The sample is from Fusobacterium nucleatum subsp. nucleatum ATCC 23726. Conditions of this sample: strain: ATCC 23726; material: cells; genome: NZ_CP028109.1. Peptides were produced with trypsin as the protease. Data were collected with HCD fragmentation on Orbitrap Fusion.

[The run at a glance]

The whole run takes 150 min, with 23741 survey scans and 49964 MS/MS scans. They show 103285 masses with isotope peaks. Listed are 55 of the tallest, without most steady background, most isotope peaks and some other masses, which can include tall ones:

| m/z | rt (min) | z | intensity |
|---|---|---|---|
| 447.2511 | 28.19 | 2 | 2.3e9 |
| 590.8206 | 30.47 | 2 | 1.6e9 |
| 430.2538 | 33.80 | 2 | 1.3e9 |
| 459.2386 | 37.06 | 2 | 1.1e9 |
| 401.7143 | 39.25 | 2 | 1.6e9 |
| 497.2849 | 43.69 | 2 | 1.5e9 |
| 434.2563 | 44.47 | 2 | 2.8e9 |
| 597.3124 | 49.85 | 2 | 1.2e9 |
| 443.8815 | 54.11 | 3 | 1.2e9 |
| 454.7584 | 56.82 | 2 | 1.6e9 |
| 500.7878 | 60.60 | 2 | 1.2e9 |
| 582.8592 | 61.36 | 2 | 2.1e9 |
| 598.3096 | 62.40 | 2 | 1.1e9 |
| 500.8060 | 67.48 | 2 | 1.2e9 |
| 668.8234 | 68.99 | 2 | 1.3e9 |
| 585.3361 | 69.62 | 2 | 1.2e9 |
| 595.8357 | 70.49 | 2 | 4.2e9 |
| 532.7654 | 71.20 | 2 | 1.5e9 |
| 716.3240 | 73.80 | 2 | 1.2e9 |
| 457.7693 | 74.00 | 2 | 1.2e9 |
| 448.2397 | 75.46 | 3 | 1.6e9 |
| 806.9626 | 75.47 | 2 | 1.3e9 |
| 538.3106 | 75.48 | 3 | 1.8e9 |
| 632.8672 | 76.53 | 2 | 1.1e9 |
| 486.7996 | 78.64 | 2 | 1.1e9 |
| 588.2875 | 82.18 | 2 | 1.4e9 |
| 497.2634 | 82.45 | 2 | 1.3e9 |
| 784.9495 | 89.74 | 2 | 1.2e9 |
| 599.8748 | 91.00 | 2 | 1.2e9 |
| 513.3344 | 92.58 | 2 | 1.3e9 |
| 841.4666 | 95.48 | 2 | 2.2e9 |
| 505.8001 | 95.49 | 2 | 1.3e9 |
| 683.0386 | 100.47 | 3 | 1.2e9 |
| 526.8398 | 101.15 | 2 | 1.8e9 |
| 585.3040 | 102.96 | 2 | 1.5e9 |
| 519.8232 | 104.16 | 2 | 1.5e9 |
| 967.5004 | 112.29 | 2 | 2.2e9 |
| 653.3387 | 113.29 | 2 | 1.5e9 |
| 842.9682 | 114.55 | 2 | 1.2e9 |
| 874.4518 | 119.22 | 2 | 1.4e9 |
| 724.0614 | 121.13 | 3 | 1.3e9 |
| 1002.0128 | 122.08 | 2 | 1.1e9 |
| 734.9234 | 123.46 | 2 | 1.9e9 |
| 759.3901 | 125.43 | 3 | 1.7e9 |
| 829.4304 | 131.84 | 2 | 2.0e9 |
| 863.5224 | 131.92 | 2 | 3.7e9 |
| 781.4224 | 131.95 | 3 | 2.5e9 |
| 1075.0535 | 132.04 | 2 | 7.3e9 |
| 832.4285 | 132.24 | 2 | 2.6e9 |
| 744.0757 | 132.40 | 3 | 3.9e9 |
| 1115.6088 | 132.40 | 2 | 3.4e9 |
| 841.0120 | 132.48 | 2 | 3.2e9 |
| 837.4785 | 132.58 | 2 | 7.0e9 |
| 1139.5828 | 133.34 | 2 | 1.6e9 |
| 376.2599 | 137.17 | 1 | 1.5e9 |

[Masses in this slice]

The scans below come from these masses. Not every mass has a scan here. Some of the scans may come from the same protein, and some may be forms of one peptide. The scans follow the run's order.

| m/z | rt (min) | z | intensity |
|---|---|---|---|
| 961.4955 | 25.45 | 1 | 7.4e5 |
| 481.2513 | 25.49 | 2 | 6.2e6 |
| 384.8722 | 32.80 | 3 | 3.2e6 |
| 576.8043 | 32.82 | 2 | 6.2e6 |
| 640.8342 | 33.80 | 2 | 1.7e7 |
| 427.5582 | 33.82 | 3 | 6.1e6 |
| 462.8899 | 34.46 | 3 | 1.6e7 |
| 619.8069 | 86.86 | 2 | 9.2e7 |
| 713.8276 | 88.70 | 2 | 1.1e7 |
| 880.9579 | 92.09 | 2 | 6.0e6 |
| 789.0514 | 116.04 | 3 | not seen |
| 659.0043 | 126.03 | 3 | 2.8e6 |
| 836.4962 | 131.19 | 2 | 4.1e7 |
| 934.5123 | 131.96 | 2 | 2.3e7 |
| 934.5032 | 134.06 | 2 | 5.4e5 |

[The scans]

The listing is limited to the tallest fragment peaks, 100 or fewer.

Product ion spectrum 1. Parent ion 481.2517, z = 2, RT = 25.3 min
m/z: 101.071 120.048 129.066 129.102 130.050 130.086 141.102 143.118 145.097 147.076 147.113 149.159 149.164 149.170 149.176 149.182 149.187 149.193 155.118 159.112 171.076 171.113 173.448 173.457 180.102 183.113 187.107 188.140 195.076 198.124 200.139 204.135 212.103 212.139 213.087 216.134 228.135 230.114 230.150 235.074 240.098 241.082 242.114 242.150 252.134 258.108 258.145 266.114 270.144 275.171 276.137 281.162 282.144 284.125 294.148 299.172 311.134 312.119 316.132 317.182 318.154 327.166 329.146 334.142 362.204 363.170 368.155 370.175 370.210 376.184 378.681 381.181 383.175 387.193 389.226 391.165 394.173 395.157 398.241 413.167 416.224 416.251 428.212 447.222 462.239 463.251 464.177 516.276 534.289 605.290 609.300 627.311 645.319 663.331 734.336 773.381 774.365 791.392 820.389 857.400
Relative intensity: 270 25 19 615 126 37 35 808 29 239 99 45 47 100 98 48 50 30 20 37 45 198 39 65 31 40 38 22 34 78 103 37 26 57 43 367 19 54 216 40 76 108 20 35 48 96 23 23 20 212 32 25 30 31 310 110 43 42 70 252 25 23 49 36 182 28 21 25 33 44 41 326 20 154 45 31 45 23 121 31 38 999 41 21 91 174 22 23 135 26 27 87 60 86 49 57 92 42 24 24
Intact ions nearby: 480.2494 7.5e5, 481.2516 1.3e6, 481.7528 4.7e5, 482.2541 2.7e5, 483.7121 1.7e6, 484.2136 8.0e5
Suggested sequence: GIQEATSKQ, probability 99%
Peak annotations: 101.071 [immonium Q] | 129.066 [y1-H2O+] | 130.050 [y1-NH3+] | 143.118 [a2+] | 147.076 [y1+] | 171.113 [b2+] | 258.145 [y2-NH3+] | 275.171 [y2+] | 281.162 [b3-H2O+] | 282.144 [b3-NH3+] | 299.172 [b3+] | 311.134 [int QEA-H2O] | 317.182 [int TSK] | 329.146 [int QEA] | 362.204 [y3+] | 387.193 [y7-H2O++] | 428.212 [b4+] | 463.251 [y4+] | 516.276 [y5-H2O+] | 534.289 [y5+] | 645.319 [y6-H2O+] | 663.331 [y6+] | 773.381 [y7-H2O+] | 774.365 [y7-NH3+] | 791.392 [y7+]
Probably mixed in: NIEGTAGGDK, charge 2, m/z 481.23; its peaks: 147.113 [y1+] | 228.135 [b2+] | 376.184 [y4+] | 447.222 [y5+] | 605.290 [y7+] | 734.336 [y8+]

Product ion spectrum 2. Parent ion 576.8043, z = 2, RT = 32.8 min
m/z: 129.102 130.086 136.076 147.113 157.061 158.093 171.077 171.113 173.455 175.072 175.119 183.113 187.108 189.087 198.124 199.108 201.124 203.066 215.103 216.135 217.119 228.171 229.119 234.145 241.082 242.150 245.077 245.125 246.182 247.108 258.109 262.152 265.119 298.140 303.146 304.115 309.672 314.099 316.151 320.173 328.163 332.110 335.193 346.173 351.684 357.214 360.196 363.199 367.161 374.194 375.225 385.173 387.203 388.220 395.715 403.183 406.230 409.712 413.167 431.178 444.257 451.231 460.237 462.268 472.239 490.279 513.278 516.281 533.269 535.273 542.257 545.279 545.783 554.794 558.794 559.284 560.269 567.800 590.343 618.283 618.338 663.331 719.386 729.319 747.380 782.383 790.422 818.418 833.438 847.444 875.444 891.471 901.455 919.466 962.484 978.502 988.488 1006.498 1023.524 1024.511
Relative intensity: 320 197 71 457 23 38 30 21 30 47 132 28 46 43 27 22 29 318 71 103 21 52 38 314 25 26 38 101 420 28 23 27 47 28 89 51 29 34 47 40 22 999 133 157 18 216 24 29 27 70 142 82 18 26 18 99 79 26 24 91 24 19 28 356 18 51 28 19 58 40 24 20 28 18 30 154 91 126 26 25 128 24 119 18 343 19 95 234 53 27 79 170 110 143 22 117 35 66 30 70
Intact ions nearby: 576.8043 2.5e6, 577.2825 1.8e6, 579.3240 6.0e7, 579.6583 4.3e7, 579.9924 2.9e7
Suggested sequence: YRGIQEATSK, probability 99%
Peak annotations: 129.102 [y1-H2O+] | 130.086 [y1-NH3+] | 136.076 [immonium Y] | 147.113 [y1+] | 216.135 [y2-H2O+] | 217.119 [y2-NH3+] | 234.145 [y2+] | 303.146 [b2-NH3+] | 309.672 [b5++] | 320.173 [b2+] | 335.193 [y3+] | 374.194 [b6++] | 388.220 [y4-H2O+] | 406.230 [y4+] | 409.712 [b7++] | 451.231 [b8-H2O++] | 460.237 [b8++] | 490.279 [b4+] | 535.273 [y5+] | 567.800 [precursor-H2O++] | 590.343 [a5+] | 618.338 [b5+] | 663.331 [y6+] | 719.386 [a6+] | 747.380 [b6+] | 790.422 [a7+] | 818.418 [b7+] | 833.438 [y8+] | 891.471 [a8+] | 901.455 [b8-H2O+] | 919.466 [b8+] | 978.502 [a9+] | 988.488 [b9-H2O+] | 1006.498 [b9+]

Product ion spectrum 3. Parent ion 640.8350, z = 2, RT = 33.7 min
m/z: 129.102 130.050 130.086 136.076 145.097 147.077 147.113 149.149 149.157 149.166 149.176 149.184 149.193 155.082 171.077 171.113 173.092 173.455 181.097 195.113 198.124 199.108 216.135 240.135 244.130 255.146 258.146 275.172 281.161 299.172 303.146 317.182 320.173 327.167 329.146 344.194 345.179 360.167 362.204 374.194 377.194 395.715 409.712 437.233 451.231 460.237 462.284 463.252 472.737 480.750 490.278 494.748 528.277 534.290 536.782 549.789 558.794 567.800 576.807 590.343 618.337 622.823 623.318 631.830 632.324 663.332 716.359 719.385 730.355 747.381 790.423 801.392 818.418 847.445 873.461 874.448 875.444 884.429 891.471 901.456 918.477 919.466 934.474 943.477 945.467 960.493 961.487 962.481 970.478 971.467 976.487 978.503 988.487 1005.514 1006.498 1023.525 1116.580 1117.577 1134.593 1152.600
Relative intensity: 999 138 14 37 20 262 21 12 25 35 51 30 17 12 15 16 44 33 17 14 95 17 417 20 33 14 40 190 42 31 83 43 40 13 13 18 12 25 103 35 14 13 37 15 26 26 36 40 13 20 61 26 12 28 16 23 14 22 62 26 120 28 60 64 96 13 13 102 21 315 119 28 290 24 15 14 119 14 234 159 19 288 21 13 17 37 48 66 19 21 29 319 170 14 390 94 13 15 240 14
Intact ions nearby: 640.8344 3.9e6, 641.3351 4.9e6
Compared with scan 2, the neutral mass is about 128.06 Da heavier. The peaks in common include that scan's b5+, b6+, b6++, b7+, b7++, b8+, b8++ and b9+. Moved by the same mass: scan 2's y1+ to 275.172 (y2+ here), y2+ to 362.204 (y3+ here), y3+ to 463.252 (y4+ here), y4+ to 534.290 (y5+ here), y5+ to 663.332 (y6+ here).
Suggested sequence: YRGIQEATSKQ, probability 99%
Peak annotations: 130.050 [y1-NH3+] | 136.076 [immonium Y] | 145.097 [int AT-CO] | 147.077 [y1+] | 155.082 [int AT-H2O] | 171.113 [int GI] | 173.092 [int AT] | 198.124 [int SK-H2O] | 216.135 [int SK] | 258.146 [y2-NH3+] | 275.172 [y2+] | 299.172 [int GIQ] | 303.146 [b2-NH3+] | 317.182 [int TSK] | 320.173 [b2+] | 329.146 [int QEA] | 344.194 [y3-H2O+] | 345.179 [y3-NH3+] | 360.167 [b3-NH3+] | 362.204 [y3+] | 374.194 [b6++] | 377.194 [b3+] | 409.712 [b7++] | 451.231 [b8-H2O++] | 460.237 [b8++] | 462.284 [a4+] | 463.252 [y4+] | 472.737 [y9-NH3++] | 490.278 [b4+] | 494.748 [b9-H2O++] | 534.290 [y5+] | 558.794 [b10-H2O++] | 567.800 [b10++] | 590.343 [a5+] | 618.337 [b5+] | 631.830 [precursor-H2O++] | 632.324 [precursor-NH3++] | 663.332 [y6+] | 719.385 [a6+] | 730.355 [b6-NH3+] | 747.381 [b6+] | 790.423 [a7+] | 801.392 [b7-NH3+] | 818.418 [b7+] | 891.471 [a8+] | 901.456 [b8-H2O+] | 919.466 [b8+] | 978.503 [a9+] | 988.487 [b9-H2O+] | 1006.498 [b9+] | 1116.580 [b10-H2O+] | 1117.577 [b10-H2O+ M+1] | 1134.593 [b10+]

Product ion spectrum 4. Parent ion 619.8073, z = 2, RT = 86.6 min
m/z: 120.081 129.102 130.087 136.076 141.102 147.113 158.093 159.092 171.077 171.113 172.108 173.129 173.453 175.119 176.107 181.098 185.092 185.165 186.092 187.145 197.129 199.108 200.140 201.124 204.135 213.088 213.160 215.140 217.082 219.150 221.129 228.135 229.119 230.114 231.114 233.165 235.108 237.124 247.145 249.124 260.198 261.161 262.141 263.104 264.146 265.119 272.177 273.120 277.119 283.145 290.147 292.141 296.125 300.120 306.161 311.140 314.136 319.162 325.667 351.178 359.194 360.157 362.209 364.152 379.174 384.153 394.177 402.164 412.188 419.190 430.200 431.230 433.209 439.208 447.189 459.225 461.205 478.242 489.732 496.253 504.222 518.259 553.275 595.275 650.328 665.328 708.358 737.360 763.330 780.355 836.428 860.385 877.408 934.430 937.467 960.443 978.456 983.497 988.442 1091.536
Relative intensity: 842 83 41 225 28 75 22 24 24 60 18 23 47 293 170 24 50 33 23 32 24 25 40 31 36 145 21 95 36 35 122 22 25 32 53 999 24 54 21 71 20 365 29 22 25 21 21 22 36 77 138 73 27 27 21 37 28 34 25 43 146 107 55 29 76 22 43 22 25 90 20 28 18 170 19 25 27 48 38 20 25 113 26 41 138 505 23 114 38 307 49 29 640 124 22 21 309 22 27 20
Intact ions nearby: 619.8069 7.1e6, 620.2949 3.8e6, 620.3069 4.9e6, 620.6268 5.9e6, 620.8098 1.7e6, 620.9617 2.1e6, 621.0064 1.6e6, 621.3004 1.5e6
Suggested sequence: FITPDFVEDR, probability 99%
Peak annotations: 120.081 [immonium F] | 158.093 [y1-NH3+] | 171.113 [int TP-CO] | 175.119 [y1+] | 181.098 [int TP-H2O] | 185.092 [int PD-CO] | 187.145 [int IT-CO] | 197.129 [int IT-H2O] | 199.108 [int TP] | 201.124 [int VE-CO] | 213.088 [int PD] | 215.140 [int IT] | 219.150 [int FV-CO] | 229.119 [int VE] | 233.165 [a2+] | 235.108 [int DF-CO] | 247.145 [int FV] | 261.161 [b2+] | 263.104 [int DF] | 273.120 [y2-NH3+] | 290.147 [y2+] | 296.125 [int TPD-H2O] | 314.136 [int TPD] | 360.157 [int PDF] | 362.209 [b3+] | 402.164 [y3-NH3+] | 419.190 [y3+] | 430.200 [y7-H2O++] | 439.208 [y7++] | 459.225 [int PDFV] | 461.205 [int TPDF] | 489.732 [y8++] | 518.259 [y4+] | 665.328 [y5+] | 763.330 [y6-NH3+] | 780.355 [y6+] | 860.385 [y7-NH3+] | 877.408 [y7+] | 960.443 [y8-H2O+] | 978.456 [y8+] | 1091.536 [y9+]

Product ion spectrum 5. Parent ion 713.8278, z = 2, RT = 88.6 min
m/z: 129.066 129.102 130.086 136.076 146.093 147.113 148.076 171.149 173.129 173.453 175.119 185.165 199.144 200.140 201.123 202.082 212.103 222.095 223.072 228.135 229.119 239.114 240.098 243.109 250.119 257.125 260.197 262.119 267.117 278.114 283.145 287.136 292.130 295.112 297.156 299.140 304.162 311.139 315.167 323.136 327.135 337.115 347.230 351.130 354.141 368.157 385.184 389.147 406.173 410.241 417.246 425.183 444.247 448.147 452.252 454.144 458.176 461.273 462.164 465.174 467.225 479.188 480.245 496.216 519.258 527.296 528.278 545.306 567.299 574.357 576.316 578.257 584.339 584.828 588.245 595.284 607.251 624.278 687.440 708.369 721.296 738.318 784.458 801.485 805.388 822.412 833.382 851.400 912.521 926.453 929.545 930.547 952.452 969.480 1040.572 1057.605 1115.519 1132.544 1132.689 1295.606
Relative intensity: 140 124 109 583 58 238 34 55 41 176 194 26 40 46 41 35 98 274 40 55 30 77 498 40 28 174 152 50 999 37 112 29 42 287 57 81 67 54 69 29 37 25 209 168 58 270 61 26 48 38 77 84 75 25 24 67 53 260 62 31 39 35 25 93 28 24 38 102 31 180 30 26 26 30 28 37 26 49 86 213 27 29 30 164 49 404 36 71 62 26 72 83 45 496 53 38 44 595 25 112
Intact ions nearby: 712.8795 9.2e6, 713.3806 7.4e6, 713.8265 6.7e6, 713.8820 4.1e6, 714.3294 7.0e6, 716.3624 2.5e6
Suggested sequence: MYYFNYQIER, probability 99%
Peak annotations: 136.076 [immonium Y] | 175.119 [y1+] | 250.119 [int NY-CO] | 262.119 [int FN] | 267.117 [a2+] | 278.114 [int NY] | 283.145 [int YF-CO] | 287.136 [y2-NH3+] | 292.130 [int YQ] | 295.112 [b2+] | 299.140 [int YY-CO] | 304.162 [y2+] | 311.139 [int YF] | 327.135 [int YY] | 406.173 [int NYQ] | 417.246 [y3+] | 425.183 [int YFN] | 458.176 [b3+] | 519.258 [int NYQI] | 527.296 [y4-H2O+] | 528.278 [y4-NH3+] | 545.306 [y4+] | 588.245 [int YYFN] | 708.369 [y5+] | 805.388 [y6-NH3+] | 822.412 [y6+] | 952.452 [y7-NH3+] | 969.480 [y7+] | 1115.519 [y8-NH3+] | 1132.544 [y8+] | 1295.606 [y9+]

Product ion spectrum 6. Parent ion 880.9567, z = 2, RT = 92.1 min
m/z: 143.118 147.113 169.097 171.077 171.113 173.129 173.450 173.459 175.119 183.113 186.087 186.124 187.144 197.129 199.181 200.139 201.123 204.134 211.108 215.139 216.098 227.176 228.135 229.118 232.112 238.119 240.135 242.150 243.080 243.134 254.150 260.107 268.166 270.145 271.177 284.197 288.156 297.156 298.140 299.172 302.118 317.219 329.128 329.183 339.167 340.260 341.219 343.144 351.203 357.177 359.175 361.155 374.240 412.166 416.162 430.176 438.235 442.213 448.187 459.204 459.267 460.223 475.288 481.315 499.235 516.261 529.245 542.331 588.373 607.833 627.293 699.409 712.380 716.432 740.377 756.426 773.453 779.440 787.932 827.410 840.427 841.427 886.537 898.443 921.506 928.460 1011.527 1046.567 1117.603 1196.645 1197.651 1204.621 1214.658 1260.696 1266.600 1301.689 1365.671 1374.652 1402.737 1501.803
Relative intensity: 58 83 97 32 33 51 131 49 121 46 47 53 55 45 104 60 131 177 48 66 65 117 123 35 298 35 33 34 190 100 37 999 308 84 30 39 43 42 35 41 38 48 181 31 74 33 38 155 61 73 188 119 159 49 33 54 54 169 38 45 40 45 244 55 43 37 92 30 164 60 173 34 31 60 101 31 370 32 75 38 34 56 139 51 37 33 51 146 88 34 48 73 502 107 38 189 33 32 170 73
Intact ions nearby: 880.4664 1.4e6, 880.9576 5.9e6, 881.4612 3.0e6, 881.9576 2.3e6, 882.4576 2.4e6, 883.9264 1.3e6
Suggested sequence: VC[+57.0215]VTSPAC[+57.0215]IGQITGLGK, probability 99%
Peak annotations: 143.118 [int IG-CO] | 147.113 [y1+] | 169.097 [int PA] | 171.113 [int IG] | 173.129 [int VT-CO] | 183.113 [int VT-H2O] | 186.087 [int GQ] | 186.124 [y2-H2O+] | 187.144 [int IT-CO] | 197.129 [int IT-H2O] | 201.123 [int VT] | 204.134 [y2+] | 215.139 [int IT] | 228.135 [int GLG] | 232.112 [a2+] | 242.150 [int QI] | 260.107 [b2+] | 270.145 [int VTS-H2O] | 288.156 [int VTS] | 299.172 [int IGQ] | 317.219 [y3+] | 329.128 [int PAC[+57.0215]] | 329.183 [int TGLG] | 343.144 [int C[+57.0215]VT-H2O] | 357.177 [int TSPA] | 359.175 [b3+] | 361.155 [int C[+57.0215]VT] | 374.240 [y4+] | 416.162 [int SPAC[+57.0215]] | 442.213 [b4-H2O+] | 448.187 [int C[+57.0215]VTS] | 459.204 [int C[+57.0215]IGQ] | 460.223 [b4+] | 475.288 [y5+] | 499.235 [int PAC[+57.0215]IG] | 529.245 [b5-H2O+] | 588.373 [y6+] | 607.833 [y12++] | 627.293 [int PAC[+57.0215]IGQ] | 699.409 [y7-NH3+] | 716.432 [y7+] | 756.426 [y8-NH3+] | 773.453 [y8+] | 886.537 [y9+] | 1046.567 [y10+] | 1117.603 [y11+] | 1196.645 [y12-H2O+] | 1197.651 [y12-H2O+ M+1] | 1214.658 [y12+] | 1301.689 [y13+] | 1402.737 [y14+] | 1501.803 [y15+]

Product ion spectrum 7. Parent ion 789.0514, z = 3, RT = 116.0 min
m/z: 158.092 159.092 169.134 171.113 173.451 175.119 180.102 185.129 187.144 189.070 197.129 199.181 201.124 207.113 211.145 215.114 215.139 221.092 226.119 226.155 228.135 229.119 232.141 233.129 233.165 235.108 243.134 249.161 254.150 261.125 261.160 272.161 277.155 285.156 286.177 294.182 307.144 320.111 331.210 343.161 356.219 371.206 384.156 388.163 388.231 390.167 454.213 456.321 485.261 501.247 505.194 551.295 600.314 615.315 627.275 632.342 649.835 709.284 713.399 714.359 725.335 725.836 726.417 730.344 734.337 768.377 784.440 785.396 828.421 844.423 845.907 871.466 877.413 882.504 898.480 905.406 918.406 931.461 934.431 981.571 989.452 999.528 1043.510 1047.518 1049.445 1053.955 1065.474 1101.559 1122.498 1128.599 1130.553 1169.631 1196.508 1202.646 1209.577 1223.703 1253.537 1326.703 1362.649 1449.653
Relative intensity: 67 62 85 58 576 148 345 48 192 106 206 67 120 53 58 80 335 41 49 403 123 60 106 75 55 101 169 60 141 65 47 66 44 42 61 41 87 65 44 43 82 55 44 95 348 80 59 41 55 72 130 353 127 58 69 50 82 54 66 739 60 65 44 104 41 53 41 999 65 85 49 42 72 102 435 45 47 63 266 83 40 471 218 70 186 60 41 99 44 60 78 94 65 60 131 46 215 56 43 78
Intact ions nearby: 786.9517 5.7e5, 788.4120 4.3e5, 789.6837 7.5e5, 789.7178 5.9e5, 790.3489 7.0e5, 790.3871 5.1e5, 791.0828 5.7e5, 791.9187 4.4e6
Suggested sequence: MGMPKPYEDFGLTLAYYGVGR, probability 99%
Peak annotations: 158.092 [y1-NH3+] | 171.113 [int GL] | 175.119 [y1+] | 185.129 [int LA] | 187.144 [int LT-CO] | 189.070 [b2+] | 197.129 [int LT-H2O] | 207.113 [int AY-CO] | 215.114 [y2-NH3+] | 215.139 [int LT] | 221.092 [int YG] | 226.155 [int PK] | 232.141 [y2+] | 233.129 [int PY-CO] | 235.108 [int AY] | 254.150 [int GLT-H2O] | 261.125 [int PY] | 272.161 [int GLT] | 286.177 [int TLA] | 320.111 [b3+] | 331.210 [y3+] | 371.206 [y4-NH3+] | 384.156 [int YYG] | 388.231 [y4+] | 390.167 [int PYE] | 505.194 [int PYED] | 551.295 [y5+] | 615.315 [int PKPYE] | 627.275 [b11++] | 709.284 [int PYEDFG] | 714.359 [y6+] | 725.335 [b13-H2O++] | 725.836 [b13-H2O++ M+1] | 730.344 [int PKPYED] | 734.337 [b13++] | 785.396 [y7+] | 898.480 [y8+] | 999.528 [y9+] | 1049.445 [b9+] | 1169.631 [y11+] | 1196.508 [b10+] | 1253.537 [b11+] | 1449.653 [b13-H2O+]

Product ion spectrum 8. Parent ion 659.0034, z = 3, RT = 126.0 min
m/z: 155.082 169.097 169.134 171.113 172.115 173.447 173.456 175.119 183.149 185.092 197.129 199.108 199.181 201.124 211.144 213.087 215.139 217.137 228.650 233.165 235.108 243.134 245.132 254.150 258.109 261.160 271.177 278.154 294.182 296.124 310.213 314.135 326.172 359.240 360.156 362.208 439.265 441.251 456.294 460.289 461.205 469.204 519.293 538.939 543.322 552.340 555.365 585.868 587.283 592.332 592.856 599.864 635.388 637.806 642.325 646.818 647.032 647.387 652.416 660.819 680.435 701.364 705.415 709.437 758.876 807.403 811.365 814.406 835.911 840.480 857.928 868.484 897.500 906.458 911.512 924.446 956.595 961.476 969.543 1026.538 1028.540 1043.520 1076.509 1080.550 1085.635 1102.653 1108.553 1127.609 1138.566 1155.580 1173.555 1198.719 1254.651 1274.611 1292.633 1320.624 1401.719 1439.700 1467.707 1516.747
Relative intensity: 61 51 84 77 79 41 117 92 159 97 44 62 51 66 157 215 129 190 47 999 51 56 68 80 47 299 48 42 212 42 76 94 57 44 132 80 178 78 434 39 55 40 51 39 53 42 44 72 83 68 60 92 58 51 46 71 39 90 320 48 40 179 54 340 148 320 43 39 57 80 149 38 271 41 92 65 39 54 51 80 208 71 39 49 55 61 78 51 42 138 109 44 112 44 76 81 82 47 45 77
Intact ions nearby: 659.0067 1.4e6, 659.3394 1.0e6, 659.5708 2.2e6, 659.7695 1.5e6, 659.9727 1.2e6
Against scan 4, this peptide measures about 736.39 Da heavier. Shared peaks include that scan's b2+ and b3+. Moved by the same mass: scan 4's y1+ to 911.512 (y7+ here), y2+ to 1026.538 (y8+ here), y3+ to 1155.580 (y9+ here), y4+ to 1254.651 (y10+ here), y5+ to 1401.719 (y11+ here).
Suggested sequence: FITPDFVEDRISNFFK, probability 99%
Peak annotations: 233.165 [a2+] | 261.160 [b2+] | 278.154 [y4++] | 294.182 [y2+] | 296.124 [int TPD-H2O] | 314.135 [int TPD] | 360.156 [int PDF] | 362.208 [b3+] | 441.251 [y3+] | 461.205 [int TPDF] | 642.325 [y5+] | 701.364 [y11++] | 758.876 [y12++] | 807.403 [y13++] | 857.928 [y14++] | 911.512 [y7+] | 1026.538 [y8+] | 1155.580 [y9+] | 1254.651 [y10+] | 1401.719 [y11+] | 1516.747 [y12+]

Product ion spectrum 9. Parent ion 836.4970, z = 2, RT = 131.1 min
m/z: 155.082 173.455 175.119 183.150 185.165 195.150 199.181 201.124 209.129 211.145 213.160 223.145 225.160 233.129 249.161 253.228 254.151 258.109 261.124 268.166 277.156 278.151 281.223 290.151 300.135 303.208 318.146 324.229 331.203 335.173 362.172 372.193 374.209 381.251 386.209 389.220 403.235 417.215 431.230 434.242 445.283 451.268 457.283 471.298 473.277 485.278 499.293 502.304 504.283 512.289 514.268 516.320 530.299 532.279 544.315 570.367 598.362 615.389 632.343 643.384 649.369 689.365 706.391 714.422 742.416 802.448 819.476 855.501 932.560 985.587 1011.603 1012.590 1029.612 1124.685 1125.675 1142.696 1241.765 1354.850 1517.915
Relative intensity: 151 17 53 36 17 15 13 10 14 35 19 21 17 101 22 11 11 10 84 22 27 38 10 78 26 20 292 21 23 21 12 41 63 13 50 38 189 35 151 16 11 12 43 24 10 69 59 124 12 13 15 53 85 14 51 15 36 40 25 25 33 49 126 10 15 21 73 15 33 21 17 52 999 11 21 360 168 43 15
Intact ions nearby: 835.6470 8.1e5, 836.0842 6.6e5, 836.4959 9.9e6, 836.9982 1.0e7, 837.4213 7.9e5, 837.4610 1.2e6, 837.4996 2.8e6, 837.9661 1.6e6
Suggested sequence: GPYLVLPILGPTYLR, probability 70% / GPYIVLPILGPTYLR, probability 25%
Peak annotations for the leading candidate: 155.082 [b2+] | 175.119 [y1+] | 183.150 [int LP-CO] | 185.165 [int LV-CO] | 211.145 [int LP] | 213.160 [int LV] | 233.129 [int PY-CO] | 249.161 [int YL-CO] | 261.124 [int PY] | 268.166 [int LGP] | 277.156 [int YL] | 290.151 [a3+] | 300.135 [b3-H2O+] | 318.146 [b3+] | 324.229 [int LPI] | 362.172 [int PTY] | 374.209 [int PYL] | 381.251 [int PILG] | 403.235 [a4+] | 431.230 [b4+] | 434.242 [y3-NH3+] | 451.268 [y3+] | 473.277 [int PYLV] | 502.304 [a5+] | 512.289 [b5-H2O+] | 530.299 [b5+] | 615.389 [a6+] | 632.343 [y5-NH3+] | 643.384 [b6+] | 649.369 [y5+] | 689.365 [y6-NH3+] | 706.391 [y6+] | 802.448 [y7-NH3+] | 819.476 [y7+] | 932.560 [y8+] | 1011.603 [y9-H2O+] | 1012.590 [y9-NH3+] | 1029.612 [y9+] | 1124.685 [y10-H2O+] | 1125.675 [y10-NH3+] | 1142.696 [y10+] | 1241.765 [y11+] | 1354.850 [y12+] | 1517.915 [y13+]

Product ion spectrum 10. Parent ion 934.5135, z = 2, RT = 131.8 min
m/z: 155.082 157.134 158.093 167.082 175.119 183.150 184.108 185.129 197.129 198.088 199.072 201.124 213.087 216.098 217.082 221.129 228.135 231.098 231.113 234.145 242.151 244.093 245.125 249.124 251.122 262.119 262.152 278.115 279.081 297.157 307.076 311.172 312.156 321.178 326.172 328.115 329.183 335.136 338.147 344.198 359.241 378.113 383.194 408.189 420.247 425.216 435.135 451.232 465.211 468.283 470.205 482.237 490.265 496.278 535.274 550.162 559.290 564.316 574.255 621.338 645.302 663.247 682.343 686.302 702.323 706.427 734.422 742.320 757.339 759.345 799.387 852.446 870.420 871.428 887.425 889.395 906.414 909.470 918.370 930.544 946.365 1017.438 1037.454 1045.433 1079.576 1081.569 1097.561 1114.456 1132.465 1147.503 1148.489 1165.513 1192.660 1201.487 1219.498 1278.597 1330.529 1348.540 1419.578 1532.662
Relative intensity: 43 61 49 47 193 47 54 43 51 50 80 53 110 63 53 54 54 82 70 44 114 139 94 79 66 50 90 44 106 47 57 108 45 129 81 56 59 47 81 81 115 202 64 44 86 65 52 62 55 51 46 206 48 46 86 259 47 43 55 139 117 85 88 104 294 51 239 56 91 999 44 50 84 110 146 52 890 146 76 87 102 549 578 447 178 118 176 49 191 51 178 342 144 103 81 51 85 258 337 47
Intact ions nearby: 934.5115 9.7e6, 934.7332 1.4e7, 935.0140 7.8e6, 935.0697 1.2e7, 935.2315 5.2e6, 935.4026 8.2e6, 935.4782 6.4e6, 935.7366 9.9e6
Suggested sequence: FTINTVLGLGGLFDVSSK, probability 90%
Peak annotations: 221.129 [a2+] | 231.113 [b2-H2O+] | 234.145 [y2+] | 249.124 [b2+] | 321.178 [y3+] | 344.198 [b3-H2O+] | 420.247 [y4+] | 535.274 [y5+] | 559.290 [b5-H2O+] | 682.343 [y6+] | 852.446 [y8+] | 909.470 [y9+] | 1079.576 [y11+] | 1192.660 [y12+]

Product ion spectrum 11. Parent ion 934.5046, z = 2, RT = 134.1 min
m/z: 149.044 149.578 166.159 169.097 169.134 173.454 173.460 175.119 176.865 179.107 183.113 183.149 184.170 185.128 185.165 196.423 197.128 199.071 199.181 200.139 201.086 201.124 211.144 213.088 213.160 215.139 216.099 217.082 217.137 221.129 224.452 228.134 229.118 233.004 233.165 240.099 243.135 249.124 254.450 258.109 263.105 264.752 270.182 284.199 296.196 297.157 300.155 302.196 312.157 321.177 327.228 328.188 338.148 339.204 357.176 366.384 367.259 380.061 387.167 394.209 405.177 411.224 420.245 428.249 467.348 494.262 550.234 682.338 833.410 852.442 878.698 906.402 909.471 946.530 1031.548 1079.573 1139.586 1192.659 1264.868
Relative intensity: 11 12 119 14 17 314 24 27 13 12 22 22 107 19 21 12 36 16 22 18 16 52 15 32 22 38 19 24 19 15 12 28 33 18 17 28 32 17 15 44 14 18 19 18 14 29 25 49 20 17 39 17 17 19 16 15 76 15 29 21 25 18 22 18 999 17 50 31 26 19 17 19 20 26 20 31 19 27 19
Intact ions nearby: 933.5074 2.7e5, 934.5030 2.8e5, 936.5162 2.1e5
Same precursor as scan 10, but 2 min later. Recurring here: that scan's b2+, y3+, y4+, y6+, y8+, y9+, y11+ and y12+.
Suggested sequence: FTINTVLGLGGLFDVSSK, probability 65% / another sequence or form, probability 35%
Peak annotations: 221.129 [a2+] | 249.124 [b2+] | 321.177 [y3+] | 420.245 [y4+] | 682.338 [y6+] | 852.442 [y8+] | 909.471 [y9+] | 1079.573 [y11+] | 1192.659 [y12+]

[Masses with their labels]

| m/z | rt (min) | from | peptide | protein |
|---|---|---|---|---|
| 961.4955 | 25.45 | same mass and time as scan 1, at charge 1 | GIQEATSKQ | VacJ-like protein (D5RFX8) |
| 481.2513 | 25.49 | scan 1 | GIQEATSKQ | VacJ-like protein (D5RFX8) |
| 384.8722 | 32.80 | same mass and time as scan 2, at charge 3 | YRGIQEATSK | VacJ-like protein (D5RFX8) |
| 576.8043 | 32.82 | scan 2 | YRGIQEATSK | VacJ-like protein (D5RFX8) |
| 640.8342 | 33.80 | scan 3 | YRGIQEATSKQ | VacJ-like protein (D5RFX8) |
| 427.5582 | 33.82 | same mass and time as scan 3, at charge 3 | YRGIQEATSKQ | VacJ-like protein (D5RFX8) |
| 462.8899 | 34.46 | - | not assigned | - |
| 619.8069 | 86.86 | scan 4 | FITPDFVEDR | VacJ-like protein (D5RFX8) |
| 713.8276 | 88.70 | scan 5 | MYYFNYQIER | VacJ-like protein (D5RFX8) |
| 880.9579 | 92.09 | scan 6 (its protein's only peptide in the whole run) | VC[+57.0215]VTSPAC[+57.0215]IGQITGLGK | aroQ (rests on one peptide) |
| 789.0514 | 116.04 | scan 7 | MGMPKPYEDFGLTLAYYGVGR | VacJ-like protein (D5RFX8) |
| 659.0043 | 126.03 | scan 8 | FITPDFVEDRISNFFK | VacJ-like protein (D5RFX8) |
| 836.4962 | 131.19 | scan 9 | GPYLVLPILGPTYLR (I or L uncertain) | VacJ-like protein (D5RFX8) |
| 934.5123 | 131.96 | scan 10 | FTINTVLGLGGLFDVSSK | VacJ-like protein (D5RFX8) |
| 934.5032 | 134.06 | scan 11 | FTINTVLGLGGLFDVSSK (uncertain) | VacJ-like protein (D5RFX8), if the peptide is right |

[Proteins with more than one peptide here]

- Scans 1, 2, 3, 4, 5, 7, 8, 9 and 10: 9 peptides of VacJ-like protein (HMPREF0397_2113, D5RFX8). These scans cover residues 63-72, 84-99, 126-179 and 250-260 of its 260 residues. Scan 11 may belong here too.